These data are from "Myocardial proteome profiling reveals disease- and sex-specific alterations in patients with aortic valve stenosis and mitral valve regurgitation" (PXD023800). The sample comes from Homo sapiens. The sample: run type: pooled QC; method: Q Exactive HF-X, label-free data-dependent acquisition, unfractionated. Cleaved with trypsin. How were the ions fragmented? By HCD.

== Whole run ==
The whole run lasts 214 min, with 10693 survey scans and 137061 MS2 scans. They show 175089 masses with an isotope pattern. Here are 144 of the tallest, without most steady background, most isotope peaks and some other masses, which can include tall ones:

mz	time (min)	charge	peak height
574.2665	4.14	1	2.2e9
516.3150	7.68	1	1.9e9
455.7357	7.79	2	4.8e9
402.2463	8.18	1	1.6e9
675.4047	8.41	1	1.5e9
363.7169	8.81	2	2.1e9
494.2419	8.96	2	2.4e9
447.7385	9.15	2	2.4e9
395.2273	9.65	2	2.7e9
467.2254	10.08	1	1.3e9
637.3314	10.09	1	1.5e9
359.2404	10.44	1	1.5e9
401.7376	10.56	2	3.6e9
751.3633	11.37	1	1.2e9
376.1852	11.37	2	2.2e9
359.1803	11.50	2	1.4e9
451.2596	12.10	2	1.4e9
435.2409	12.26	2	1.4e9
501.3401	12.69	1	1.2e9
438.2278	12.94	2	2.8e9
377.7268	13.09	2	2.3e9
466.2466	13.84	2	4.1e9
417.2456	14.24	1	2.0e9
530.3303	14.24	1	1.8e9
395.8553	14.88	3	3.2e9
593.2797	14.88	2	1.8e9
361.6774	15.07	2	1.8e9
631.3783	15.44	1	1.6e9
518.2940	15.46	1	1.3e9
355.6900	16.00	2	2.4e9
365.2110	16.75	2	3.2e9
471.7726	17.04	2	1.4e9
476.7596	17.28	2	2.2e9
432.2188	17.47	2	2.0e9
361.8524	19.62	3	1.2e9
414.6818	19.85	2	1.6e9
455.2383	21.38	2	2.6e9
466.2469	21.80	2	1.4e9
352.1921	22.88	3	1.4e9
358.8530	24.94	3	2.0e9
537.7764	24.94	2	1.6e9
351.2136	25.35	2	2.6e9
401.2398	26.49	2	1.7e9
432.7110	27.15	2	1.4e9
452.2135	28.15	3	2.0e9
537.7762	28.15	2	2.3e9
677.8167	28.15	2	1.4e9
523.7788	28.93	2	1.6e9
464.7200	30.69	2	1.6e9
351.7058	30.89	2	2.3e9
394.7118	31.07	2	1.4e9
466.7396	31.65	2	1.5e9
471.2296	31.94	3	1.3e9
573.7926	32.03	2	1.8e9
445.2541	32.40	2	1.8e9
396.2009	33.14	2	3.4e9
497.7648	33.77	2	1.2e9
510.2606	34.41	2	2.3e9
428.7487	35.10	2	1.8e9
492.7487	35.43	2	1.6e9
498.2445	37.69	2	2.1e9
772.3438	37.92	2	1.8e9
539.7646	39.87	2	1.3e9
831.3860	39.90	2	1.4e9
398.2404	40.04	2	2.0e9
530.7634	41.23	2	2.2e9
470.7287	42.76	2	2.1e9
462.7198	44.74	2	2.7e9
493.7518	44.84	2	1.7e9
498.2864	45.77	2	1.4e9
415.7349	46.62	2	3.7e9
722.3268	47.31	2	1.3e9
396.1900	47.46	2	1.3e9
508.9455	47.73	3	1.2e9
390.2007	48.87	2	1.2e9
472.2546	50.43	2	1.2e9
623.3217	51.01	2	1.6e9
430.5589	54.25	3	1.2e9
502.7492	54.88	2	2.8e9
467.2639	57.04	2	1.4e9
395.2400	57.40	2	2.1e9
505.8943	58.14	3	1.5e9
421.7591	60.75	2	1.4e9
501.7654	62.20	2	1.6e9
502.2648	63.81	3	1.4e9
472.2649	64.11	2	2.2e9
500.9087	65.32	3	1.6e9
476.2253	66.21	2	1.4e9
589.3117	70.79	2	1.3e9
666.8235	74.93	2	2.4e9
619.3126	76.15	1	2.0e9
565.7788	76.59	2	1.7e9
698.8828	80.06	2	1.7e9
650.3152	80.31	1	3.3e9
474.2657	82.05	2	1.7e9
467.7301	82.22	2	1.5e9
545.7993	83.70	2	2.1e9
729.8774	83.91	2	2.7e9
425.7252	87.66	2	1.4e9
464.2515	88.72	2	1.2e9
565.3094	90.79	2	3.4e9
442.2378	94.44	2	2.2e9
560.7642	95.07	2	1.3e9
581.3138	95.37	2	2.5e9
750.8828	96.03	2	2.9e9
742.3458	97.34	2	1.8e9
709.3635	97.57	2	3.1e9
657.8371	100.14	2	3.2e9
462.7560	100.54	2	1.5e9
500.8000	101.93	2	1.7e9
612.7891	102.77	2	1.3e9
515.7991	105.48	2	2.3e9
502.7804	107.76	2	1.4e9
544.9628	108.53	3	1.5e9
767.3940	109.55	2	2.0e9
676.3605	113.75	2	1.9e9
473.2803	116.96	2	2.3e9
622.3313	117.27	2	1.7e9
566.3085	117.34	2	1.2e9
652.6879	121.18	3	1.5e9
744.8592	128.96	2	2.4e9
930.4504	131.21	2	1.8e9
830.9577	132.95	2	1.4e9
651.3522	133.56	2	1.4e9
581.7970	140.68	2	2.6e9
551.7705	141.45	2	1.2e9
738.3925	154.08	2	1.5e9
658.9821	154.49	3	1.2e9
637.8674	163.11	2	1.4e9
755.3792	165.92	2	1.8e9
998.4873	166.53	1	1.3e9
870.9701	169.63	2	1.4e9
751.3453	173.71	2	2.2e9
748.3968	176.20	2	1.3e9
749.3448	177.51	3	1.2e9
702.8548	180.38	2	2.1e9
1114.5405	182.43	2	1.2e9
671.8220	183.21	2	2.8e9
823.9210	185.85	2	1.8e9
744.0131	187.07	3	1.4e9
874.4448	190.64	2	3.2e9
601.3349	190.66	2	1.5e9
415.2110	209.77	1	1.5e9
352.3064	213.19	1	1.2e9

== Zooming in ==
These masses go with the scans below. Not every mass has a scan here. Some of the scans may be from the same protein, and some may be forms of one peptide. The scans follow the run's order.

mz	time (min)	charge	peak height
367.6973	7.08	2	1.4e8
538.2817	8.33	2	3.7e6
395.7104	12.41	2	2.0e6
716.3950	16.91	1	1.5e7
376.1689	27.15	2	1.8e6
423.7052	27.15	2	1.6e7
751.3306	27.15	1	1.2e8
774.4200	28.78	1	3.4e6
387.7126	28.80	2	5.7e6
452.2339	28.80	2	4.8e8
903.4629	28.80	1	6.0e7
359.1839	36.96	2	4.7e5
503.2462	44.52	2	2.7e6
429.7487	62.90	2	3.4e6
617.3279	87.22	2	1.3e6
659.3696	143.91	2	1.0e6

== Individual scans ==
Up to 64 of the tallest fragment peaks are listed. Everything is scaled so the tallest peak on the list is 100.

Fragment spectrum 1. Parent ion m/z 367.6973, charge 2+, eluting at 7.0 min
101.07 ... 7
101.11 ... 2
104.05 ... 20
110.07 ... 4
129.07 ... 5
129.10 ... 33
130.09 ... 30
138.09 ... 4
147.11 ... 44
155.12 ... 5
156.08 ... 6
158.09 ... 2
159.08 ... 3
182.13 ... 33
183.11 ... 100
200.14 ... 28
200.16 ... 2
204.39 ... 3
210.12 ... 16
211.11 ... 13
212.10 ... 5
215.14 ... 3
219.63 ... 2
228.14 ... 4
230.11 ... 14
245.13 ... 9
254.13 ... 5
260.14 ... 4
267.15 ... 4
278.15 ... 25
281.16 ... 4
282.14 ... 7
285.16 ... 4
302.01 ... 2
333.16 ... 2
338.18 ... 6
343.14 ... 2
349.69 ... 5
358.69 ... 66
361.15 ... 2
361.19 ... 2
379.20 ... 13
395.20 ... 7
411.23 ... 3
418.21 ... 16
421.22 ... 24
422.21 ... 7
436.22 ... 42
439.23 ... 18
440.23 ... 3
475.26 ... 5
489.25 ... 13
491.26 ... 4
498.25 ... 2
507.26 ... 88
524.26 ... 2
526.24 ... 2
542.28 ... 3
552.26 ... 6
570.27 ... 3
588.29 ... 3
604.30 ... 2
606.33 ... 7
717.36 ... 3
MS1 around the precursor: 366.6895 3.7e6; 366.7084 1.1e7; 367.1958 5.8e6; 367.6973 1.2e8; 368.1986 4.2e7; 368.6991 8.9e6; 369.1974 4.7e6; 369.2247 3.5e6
What each peak is: a1 = 101.07, Imm-K = 101.11, Imm-M = 104.05, internal AG = 129.07, y1-H2O = 129.10, y1-NH3 = 130.09, y1 = 147.11, internal GT = 159.08, a2 = 200.14, b2-H2O = 210.12, b2-NH3 = 211.11, internal AGT-H2O = 212.10, b2 = 228.14, internal AGT = 230.11, y5-H2O++ = 245.13, y2-H2O = 260.14, y2 = 278.15, b3-H2O = 281.16, b3-NH3 = 282.14, b4-H2O = 338.18, precursor-H2O++ = 358.69, internal AGTM = 361.15, y3-H2O = 361.19, y3 = 379.20, y4-H2O = 418.21, y4 = 436.22, b5-H2O = 439.23, y5-H2O = 489.25, y5 = 507.26, b6-H2O = 570.27, b6 = 588.29, y6 = 606.33
Assignment: QVAGTMK
Probability: 0.99
Runners-up: none found
Protein: ATP synthase F(1) complex subunit alpha, mitochondrial (ATP5F1A, P25705)

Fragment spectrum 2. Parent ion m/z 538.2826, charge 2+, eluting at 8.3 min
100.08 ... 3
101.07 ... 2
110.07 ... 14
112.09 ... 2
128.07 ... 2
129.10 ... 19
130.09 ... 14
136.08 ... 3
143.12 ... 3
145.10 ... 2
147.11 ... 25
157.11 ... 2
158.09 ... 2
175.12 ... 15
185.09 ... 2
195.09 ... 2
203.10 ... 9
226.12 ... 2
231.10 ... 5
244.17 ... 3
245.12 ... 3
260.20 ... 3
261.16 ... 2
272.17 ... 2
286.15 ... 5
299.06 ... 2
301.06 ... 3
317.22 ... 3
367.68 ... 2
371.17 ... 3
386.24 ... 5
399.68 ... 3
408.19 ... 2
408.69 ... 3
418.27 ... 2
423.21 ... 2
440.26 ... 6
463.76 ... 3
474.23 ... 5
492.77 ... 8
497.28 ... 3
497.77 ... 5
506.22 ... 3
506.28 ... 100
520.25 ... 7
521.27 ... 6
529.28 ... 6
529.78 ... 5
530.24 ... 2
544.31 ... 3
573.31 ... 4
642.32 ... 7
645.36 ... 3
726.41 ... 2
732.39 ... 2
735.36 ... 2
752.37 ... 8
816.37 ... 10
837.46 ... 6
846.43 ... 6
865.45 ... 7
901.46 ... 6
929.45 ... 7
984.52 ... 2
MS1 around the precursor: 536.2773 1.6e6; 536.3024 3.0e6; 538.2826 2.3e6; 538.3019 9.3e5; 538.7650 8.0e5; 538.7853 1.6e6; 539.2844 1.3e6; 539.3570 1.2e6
What each peak is: Imm-Q = 101.07, Imm-R-NH3 = 112.09, y1-H2O = 129.10, y1-NH3 = 130.09, y1 = 147.11, y2 = 260.20, b2 = 286.15, y3 = 317.22, b6-H2O++ = 371.17, b7-H2O++ = 399.68, b7++ = 408.69, y4 = 418.27, precursor-CH4SO++ = 506.28, precursor-H2O++ = 529.28, b4 = 530.24, y7-CH4SO = 726.41, b7-CH4SO = 752.37, b7 = 816.37, b8-CH4SO = 865.45, a8 = 901.46, b8 = 929.45
Assignment: REPM(ox)QTGIK
Probability: 0.90
Runners-up: REP(ox)MQTGIK [0.05]
The fragments leave the site open.
Protein: ATP synthase F(1) complex subunit alpha, mitochondrial (ATP5F1A, P25705)

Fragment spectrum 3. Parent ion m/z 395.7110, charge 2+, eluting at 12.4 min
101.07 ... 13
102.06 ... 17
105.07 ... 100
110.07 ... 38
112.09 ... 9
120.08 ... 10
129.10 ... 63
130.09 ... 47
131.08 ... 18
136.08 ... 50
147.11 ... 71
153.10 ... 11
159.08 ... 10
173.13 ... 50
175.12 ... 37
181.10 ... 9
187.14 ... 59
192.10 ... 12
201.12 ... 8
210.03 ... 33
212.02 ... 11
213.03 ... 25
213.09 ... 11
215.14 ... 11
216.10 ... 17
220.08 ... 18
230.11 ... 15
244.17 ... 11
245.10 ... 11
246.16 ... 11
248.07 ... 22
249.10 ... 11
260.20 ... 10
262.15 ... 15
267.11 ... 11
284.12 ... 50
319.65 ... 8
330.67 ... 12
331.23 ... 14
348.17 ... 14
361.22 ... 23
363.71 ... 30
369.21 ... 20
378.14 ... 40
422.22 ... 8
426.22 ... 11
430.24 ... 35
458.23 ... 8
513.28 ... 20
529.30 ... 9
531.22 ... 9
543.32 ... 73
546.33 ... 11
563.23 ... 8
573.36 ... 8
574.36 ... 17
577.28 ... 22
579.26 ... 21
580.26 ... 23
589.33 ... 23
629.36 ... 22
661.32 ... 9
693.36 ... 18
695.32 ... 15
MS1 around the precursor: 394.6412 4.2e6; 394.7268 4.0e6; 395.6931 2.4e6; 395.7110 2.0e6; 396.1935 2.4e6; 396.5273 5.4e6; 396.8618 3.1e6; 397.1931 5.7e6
Against scan 2, the neutral mass is about 285.14 Da lighter. Recurring here: scan 2's y1 and y2. Shifted by that mass: scan 2's b4 to 245.10 (b2 here), b7 to 531.22 (b5 here).
What each peak is: Imm-Q = 101.07, y1-H2O = 129.10, y1-NH3 = 130.09, y1 = 147.11, b2-CH4SO = 181.10, y4-NH3++ = 201.12, b2 = 245.10, y2 = 260.20, precursor-CH4SO++ = 363.71, y5-NH3 = 529.30, b5 = 531.22, y6-CH4SO = 629.36, y6 = 693.36
Assignment: PM(ox)QTGIK
Probability: 0.60
Runners-up: none found
Protein: ATP synthase F(1) complex subunit alpha, mitochondrial (ATP5F1A, P25705), if the peptide is right

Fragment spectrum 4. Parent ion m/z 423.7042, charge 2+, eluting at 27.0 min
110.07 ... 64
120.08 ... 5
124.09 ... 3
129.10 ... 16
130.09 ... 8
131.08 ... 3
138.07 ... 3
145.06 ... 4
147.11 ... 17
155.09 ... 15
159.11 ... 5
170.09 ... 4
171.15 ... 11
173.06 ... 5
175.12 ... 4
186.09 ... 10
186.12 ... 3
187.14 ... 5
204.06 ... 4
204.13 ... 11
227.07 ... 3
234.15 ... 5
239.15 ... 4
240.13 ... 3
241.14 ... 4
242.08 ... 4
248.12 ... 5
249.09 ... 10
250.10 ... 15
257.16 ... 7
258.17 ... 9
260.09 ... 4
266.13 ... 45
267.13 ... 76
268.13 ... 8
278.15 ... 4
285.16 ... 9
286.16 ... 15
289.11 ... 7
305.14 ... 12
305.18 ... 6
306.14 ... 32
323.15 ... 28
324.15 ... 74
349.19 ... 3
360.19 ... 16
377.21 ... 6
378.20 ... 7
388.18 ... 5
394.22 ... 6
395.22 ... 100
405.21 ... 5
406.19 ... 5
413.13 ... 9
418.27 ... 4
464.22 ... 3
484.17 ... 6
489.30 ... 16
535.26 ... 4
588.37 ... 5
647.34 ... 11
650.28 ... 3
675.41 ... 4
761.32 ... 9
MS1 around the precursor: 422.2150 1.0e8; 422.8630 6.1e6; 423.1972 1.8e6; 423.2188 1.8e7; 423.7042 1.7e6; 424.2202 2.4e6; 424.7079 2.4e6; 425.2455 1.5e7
What each peak is: y1-H2O = 129.10, y1-NH3 = 130.09, y1 = 147.11, y5++ = 268.13, y2 = 278.15, y3 = 349.19, y4 = 464.22, y5 = 535.26, y6 = 650.28
Assignment: LT(-h2o)DADAMK
Probability: 0.35
Runners-up: none found
Protein: ATP synthase F(1) complex subunit alpha, mitochondrial (ATP5F1A, P25705), if the peptide is right

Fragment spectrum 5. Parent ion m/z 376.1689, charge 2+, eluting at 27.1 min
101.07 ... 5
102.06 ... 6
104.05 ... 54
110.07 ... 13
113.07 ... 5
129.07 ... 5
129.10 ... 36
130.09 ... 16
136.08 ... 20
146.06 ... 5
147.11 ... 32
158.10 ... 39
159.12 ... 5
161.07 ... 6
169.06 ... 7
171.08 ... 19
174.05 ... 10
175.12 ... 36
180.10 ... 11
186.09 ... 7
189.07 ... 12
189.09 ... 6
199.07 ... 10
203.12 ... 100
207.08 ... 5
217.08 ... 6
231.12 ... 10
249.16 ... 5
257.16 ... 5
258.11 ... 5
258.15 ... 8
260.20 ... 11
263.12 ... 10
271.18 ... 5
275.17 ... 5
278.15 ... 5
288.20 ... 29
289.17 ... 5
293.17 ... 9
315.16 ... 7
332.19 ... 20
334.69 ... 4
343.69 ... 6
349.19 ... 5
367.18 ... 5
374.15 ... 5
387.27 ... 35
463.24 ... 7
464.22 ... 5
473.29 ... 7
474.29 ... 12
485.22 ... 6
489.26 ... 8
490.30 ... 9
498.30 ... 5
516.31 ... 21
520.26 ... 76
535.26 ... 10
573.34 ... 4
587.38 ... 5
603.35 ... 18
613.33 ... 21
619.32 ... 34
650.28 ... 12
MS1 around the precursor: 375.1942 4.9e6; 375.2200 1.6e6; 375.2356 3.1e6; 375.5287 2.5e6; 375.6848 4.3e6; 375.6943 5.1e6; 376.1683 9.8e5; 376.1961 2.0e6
What each peak is: Imm-M = 104.05, y1-H2O = 129.10, y1-NH3 = 130.09, y1 = 147.11, a2 = 189.09, b2-H2O = 199.07, b2 = 217.08, y2 = 278.15, y3 = 349.19, y4 = 464.22, y5 = 535.26, y6 = 650.28
Assignment: TDADAMK
Probability: 0.95
Runners-up: none found
Protein: ATP synthase F(1) complex subunit alpha, mitochondrial (ATP5F1A, P25705)

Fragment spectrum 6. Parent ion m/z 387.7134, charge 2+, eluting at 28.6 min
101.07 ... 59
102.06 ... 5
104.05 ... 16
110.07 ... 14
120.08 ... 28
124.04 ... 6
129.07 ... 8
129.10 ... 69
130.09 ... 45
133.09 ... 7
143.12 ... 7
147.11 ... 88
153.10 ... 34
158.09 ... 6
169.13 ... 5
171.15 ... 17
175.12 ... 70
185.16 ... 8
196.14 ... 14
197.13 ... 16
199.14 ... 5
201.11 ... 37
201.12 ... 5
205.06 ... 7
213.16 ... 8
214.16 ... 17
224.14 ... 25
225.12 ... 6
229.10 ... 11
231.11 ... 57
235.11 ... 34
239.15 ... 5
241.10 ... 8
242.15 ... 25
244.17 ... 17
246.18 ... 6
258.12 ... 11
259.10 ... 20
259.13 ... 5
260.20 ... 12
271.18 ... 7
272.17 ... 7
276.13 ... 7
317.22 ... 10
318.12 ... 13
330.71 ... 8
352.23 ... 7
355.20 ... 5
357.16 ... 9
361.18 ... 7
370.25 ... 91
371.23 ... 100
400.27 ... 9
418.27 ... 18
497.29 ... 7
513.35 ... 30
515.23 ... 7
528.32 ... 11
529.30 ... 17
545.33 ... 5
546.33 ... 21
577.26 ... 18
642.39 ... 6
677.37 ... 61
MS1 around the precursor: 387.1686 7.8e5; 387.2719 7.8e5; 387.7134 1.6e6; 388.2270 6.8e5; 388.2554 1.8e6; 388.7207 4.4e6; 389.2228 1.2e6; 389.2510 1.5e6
Against scan 2, the neutral mass is about 301.14 Da lighter. Shared peaks include that scan's y1, y2, y3 and y4. Shifted by that mass: that scan's b4 to 229.10 (b2 here), b7 to 515.23 (b5 here).
What each peak is: Imm-Q = 101.07, Imm-M = 104.05, y1-H2O = 129.10, y1-NH3 = 130.09, y1 = 147.11, a2 = 201.11, y4-NH3++ = 201.12, b2 = 229.10, y2 = 260.20, y3 = 317.22, b3 = 357.16, y4 = 418.27, b5 = 515.23, y5-H2O = 528.32, y5-NH3 = 529.30, y5 = 546.33, y6 = 677.37
Assignment: PMQTGIK
Probability: 0.99
Runners-up: none found
Protein: ATP synthase F(1) complex subunit alpha, mitochondrial (ATP5F1A, P25705)

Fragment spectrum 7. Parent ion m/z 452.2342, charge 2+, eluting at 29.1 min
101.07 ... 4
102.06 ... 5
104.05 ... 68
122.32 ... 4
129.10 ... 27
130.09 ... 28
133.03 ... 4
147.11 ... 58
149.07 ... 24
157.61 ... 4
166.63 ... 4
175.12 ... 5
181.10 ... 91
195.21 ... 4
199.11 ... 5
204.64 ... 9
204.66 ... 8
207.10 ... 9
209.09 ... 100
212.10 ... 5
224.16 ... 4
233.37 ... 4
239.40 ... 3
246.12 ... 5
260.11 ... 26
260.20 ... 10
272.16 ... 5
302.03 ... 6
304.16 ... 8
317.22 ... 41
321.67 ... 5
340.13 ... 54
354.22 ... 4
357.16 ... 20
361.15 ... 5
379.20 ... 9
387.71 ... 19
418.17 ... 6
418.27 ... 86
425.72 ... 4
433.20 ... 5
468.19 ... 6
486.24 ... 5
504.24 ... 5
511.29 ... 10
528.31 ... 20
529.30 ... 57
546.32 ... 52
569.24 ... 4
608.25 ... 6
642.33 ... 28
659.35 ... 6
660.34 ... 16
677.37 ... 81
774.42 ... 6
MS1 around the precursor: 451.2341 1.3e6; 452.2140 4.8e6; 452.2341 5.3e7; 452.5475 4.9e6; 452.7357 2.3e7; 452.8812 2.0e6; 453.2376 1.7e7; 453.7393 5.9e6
Against scan 6, this peptide measures about 129.04 Da heavier. The two peak together, so the shorter may have broken off the longer in the ion source. Recurring here: that scan's y1, y2, y3, y4, y5 and y6.
What each peak is: Imm-Q = 101.07, a1 = 102.06, Imm-M = 104.05, y1-H2O = 129.10, y1-NH3 = 130.09, y1 = 147.11, a2 = 199.11, b2-H2O = 209.09, internal MQ = 260.11, y2 = 260.20, internal TGI = 272.16, y3 = 317.22, b3-H2O = 340.13, internal PMQ = 357.16, internal MQT = 361.15, y7-NH3++ = 379.20, y7++ = 387.71, internal MQTG = 418.17, y4 = 418.27, b4-H2O = 468.19, y5-H2O = 528.31, y5-NH3 = 529.30, y5 = 546.32, b5-H2O = 569.24, y6-H2O = 659.35, y6-NH3 = 660.34, y6 = 677.37, y7 = 774.42
Assignment: EPMQTGIK
Probability: 0.99
Runners-up: none found
Protein: ATP synthase F(1) complex subunit alpha, mitochondrial (ATP5F1A, P25705)

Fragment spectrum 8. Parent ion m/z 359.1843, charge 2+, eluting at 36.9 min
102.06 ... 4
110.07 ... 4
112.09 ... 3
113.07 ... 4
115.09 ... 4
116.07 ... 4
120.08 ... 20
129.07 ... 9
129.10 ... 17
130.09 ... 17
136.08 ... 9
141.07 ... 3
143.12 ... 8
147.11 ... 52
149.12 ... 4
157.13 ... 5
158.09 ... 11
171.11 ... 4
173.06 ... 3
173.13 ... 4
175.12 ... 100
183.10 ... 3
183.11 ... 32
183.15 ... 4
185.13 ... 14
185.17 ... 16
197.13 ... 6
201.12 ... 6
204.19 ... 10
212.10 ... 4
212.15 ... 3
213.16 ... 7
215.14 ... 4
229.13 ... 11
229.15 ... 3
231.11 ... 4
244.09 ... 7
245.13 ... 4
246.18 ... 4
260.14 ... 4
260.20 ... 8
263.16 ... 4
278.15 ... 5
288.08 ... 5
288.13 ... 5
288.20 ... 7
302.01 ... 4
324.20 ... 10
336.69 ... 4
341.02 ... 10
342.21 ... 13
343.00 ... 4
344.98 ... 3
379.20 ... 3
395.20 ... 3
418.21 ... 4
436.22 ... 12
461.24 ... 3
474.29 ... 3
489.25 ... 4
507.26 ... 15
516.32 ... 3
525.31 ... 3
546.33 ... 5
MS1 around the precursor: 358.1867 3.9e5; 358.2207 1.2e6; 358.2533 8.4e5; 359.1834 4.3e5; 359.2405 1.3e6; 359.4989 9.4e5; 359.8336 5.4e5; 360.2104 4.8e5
Relative to scan 1, the neutral mass is about 17.03 Da lighter. The peaks in common include that scan's y1, y2, y3, y4 and y5.
What each peak is: y1-H2O = 129.10, y1-NH3 = 130.09, y1 = 147.11, a2 = 183.11, y5-H2O++ = 245.13, y2 = 278.15, y3 = 379.20, y4-H2O = 418.21, y4 = 436.22, y5-H2O = 489.25, y5 = 507.26
Assignment: (pyro)-QVAGTMK
Probability: 0.99
Runners-up: none found
Protein: ATP synthase F(1) complex subunit alpha, mitochondrial (ATP5F1A, P25705)

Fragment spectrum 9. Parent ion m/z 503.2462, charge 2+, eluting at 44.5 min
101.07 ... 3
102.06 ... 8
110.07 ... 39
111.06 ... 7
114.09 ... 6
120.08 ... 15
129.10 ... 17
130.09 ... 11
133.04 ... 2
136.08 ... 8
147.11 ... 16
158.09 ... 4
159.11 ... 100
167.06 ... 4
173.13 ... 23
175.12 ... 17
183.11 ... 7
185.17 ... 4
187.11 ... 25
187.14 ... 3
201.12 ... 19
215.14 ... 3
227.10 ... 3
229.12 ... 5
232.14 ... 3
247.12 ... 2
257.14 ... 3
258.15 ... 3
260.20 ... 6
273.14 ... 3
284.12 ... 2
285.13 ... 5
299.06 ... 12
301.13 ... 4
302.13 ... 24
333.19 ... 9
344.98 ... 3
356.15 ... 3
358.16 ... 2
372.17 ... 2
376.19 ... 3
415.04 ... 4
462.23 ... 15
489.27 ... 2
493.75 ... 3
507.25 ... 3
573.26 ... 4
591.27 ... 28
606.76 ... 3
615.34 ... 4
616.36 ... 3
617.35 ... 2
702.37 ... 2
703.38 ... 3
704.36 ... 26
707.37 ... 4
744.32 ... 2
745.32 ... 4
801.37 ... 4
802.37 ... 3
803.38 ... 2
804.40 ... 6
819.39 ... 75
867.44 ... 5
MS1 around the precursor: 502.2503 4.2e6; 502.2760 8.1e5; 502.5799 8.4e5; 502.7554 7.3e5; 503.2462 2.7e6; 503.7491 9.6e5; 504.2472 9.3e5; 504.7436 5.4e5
What each peak is: Imm-E = 102.06, y1-NH3 = 158.09, a2 = 159.11, y1 = 175.12, b2 = 187.11, internal DL-CO = 201.12, internal DL = 229.12, y2 = 232.14, b3-H2O = 284.12, b3 = 302.13, y3 = 333.19, y4 = 462.23, y5-H2O = 573.26, y5 = 591.27, y6 = 704.36, y7-H2O = 801.37, y7-NH3 = 802.37, y7 = 819.39
Assignment: SVDLEETGR
Probability: 0.99
Runners-up: none found
Protein: ATP synthase F(1) complex subunit alpha, mitochondrial (ATP5F1A, P25705)

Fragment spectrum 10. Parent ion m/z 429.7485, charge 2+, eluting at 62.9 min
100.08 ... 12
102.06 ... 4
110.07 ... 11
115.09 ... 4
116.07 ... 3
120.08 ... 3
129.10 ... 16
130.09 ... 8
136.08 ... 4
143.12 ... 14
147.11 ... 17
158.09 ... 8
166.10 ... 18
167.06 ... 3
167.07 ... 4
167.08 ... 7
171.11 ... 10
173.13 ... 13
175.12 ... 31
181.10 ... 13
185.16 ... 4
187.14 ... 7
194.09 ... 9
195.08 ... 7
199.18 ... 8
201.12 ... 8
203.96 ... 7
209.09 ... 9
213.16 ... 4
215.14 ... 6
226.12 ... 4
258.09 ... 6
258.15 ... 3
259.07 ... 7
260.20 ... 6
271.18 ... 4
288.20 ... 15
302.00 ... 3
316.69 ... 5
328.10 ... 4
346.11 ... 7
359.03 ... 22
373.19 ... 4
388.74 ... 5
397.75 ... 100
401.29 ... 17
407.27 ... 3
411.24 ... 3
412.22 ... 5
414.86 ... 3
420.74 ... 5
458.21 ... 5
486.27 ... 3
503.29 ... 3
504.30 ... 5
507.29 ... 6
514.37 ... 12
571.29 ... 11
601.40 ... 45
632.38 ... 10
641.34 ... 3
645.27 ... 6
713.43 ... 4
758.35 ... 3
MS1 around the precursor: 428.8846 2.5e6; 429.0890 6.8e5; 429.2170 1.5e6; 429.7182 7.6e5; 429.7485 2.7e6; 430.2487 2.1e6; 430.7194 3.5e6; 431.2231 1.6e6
What each peak is: y1-NH3 = 158.09, y1 = 175.12, b2-H2O = 258.09, b2-NH3 = 259.07, y2-NH3 = 271.18, y2 = 288.20, b3-NH3 = 328.10, precursor-CH4SO++ = 397.75, y3 = 401.29, precursor-H2O++ = 420.74, b4 = 458.21, b5-CH4SO = 507.29, y4 = 514.37, b5 = 571.29
Assignment: QM(ox)S(-h2o)LLLR
Probability: 0.55
Runners-up: none found
Protein: ATP synthase F(1) complex subunit alpha, mitochondrial (ATP5F1A, P25705), if the peptide is right

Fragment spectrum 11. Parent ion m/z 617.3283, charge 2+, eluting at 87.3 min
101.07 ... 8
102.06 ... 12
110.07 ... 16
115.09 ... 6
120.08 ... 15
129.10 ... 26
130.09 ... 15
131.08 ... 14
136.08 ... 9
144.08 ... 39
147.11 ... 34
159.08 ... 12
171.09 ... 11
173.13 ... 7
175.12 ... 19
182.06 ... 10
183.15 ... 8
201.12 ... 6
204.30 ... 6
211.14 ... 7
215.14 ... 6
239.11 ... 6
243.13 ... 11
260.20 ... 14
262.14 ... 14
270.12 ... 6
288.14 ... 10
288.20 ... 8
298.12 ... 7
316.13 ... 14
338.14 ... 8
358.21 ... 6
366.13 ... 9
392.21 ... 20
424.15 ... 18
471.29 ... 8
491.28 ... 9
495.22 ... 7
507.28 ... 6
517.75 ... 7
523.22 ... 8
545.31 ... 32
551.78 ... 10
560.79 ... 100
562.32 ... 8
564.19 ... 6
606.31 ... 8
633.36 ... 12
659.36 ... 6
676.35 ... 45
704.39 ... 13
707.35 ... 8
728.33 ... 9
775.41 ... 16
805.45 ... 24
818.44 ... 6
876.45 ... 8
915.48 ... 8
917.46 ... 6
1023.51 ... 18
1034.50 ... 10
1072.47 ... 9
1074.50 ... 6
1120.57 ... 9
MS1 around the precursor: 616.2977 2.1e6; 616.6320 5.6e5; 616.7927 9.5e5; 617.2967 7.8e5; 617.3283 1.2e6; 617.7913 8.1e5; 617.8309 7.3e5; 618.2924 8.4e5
What each peak is: Imm-Q = 101.07, y1-H2O = 129.10, y1-NH3 = 130.09, y1 = 147.11, a2 = 183.15, b2 = 211.14, y2 = 260.20, y10-H2O++ = 551.78, y10++ = 560.79, y5 = 562.32, y6 = 633.36, y7 = 704.39, y8 = 805.45, y9 = 1023.51, y10 = 1120.57
Assignment: IPW(diox)TAASSQLK
Probability: 0.90
Runners-up: none found
Protein: SRA stem-loop-interacting RNA-binding protein, mitochondrial (SLIRP, Q9GZT3)

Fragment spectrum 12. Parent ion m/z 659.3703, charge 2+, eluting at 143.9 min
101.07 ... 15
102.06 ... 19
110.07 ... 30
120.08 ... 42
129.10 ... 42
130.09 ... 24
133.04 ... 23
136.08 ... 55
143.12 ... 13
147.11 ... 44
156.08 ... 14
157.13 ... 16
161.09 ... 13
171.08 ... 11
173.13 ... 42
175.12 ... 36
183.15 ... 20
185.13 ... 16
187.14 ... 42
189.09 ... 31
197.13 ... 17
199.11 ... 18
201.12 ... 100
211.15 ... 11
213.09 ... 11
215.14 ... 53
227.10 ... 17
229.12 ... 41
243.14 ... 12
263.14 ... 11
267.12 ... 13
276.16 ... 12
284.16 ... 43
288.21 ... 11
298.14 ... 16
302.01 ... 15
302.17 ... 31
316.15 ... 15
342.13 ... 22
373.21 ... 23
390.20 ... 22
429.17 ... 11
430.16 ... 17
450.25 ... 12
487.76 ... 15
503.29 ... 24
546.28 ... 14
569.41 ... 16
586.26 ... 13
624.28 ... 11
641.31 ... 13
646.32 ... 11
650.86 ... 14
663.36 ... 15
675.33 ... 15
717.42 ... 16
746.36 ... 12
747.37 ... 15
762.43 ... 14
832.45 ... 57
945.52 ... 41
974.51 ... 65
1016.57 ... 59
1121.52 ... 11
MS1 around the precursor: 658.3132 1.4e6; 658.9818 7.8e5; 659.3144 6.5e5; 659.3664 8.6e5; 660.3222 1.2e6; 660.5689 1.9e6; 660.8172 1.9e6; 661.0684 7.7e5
What each peak is: y1-H2O = 129.10, y1-NH3 = 130.09, y1 = 147.11, a2 = 161.09, b2-H2O = 171.08, b2 = 189.09, y2 = 276.16, b3-H2O = 284.16, b3 = 302.17, b4 = 373.21, y3 = 390.20, y4 = 503.29, precursor-NH3++ = 650.86, y6 = 717.42, y7 = 832.45, y8 = 945.52, y9 = 1016.57
Assignment: TSIAIDTIINQ(deam)K
Probability: 0.95
Runners-up: none found
Protein: ATP synthase F(1) complex subunit alpha, mitochondrial (ATP5F1A, P25705)

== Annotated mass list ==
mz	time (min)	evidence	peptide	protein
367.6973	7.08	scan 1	QVAGTMK	ATP5F1A
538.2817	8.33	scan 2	REPM(ox)QTGIK (site uncertain)	ATP5F1A
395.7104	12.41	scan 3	PM(ox)QTGIK (uncertain)	ATP5F1A, if the peptide is right
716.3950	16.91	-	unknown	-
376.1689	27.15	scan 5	TDADAMK	ATP5F1A
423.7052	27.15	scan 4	LT(-h2o)DADAMK (only a guess)	ATP5F1A, if the peptide is right
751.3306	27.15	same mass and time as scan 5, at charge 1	TDADAMK	ATP5F1A
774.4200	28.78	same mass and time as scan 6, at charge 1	PMQTGIK	ATP5F1A
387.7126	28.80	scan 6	PMQTGIK	ATP5F1A
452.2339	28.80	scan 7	EPMQTGIK	ATP5F1A
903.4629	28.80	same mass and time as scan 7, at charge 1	EPMQTGIK	ATP5F1A
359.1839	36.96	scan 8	(pyro)-QVAGTMK	ATP5F1A
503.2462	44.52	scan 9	SVDLEETGR	ATP5F1A
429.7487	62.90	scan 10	QM(ox)S(-h2o)LLLR (uncertain)	ATP5F1A, if the peptide is right
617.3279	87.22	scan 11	IPW(diox)TAASSQLK	SLIRP
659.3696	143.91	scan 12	TSIAIDTIINQ(deam)K	ATP5F1A

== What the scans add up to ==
- Scans 1, 2, 5, 6, 7, 8, 9 and 12: 7 peptides of ATP synthase F(1) complex subunit alpha, mitochondrial (ATP5F1A, P25705). These scans cover residues 65-73, 186-194, 219-230, 264-270 and 428-434 of its 553 residues. Scans 3, 4 and 10 may belong here too.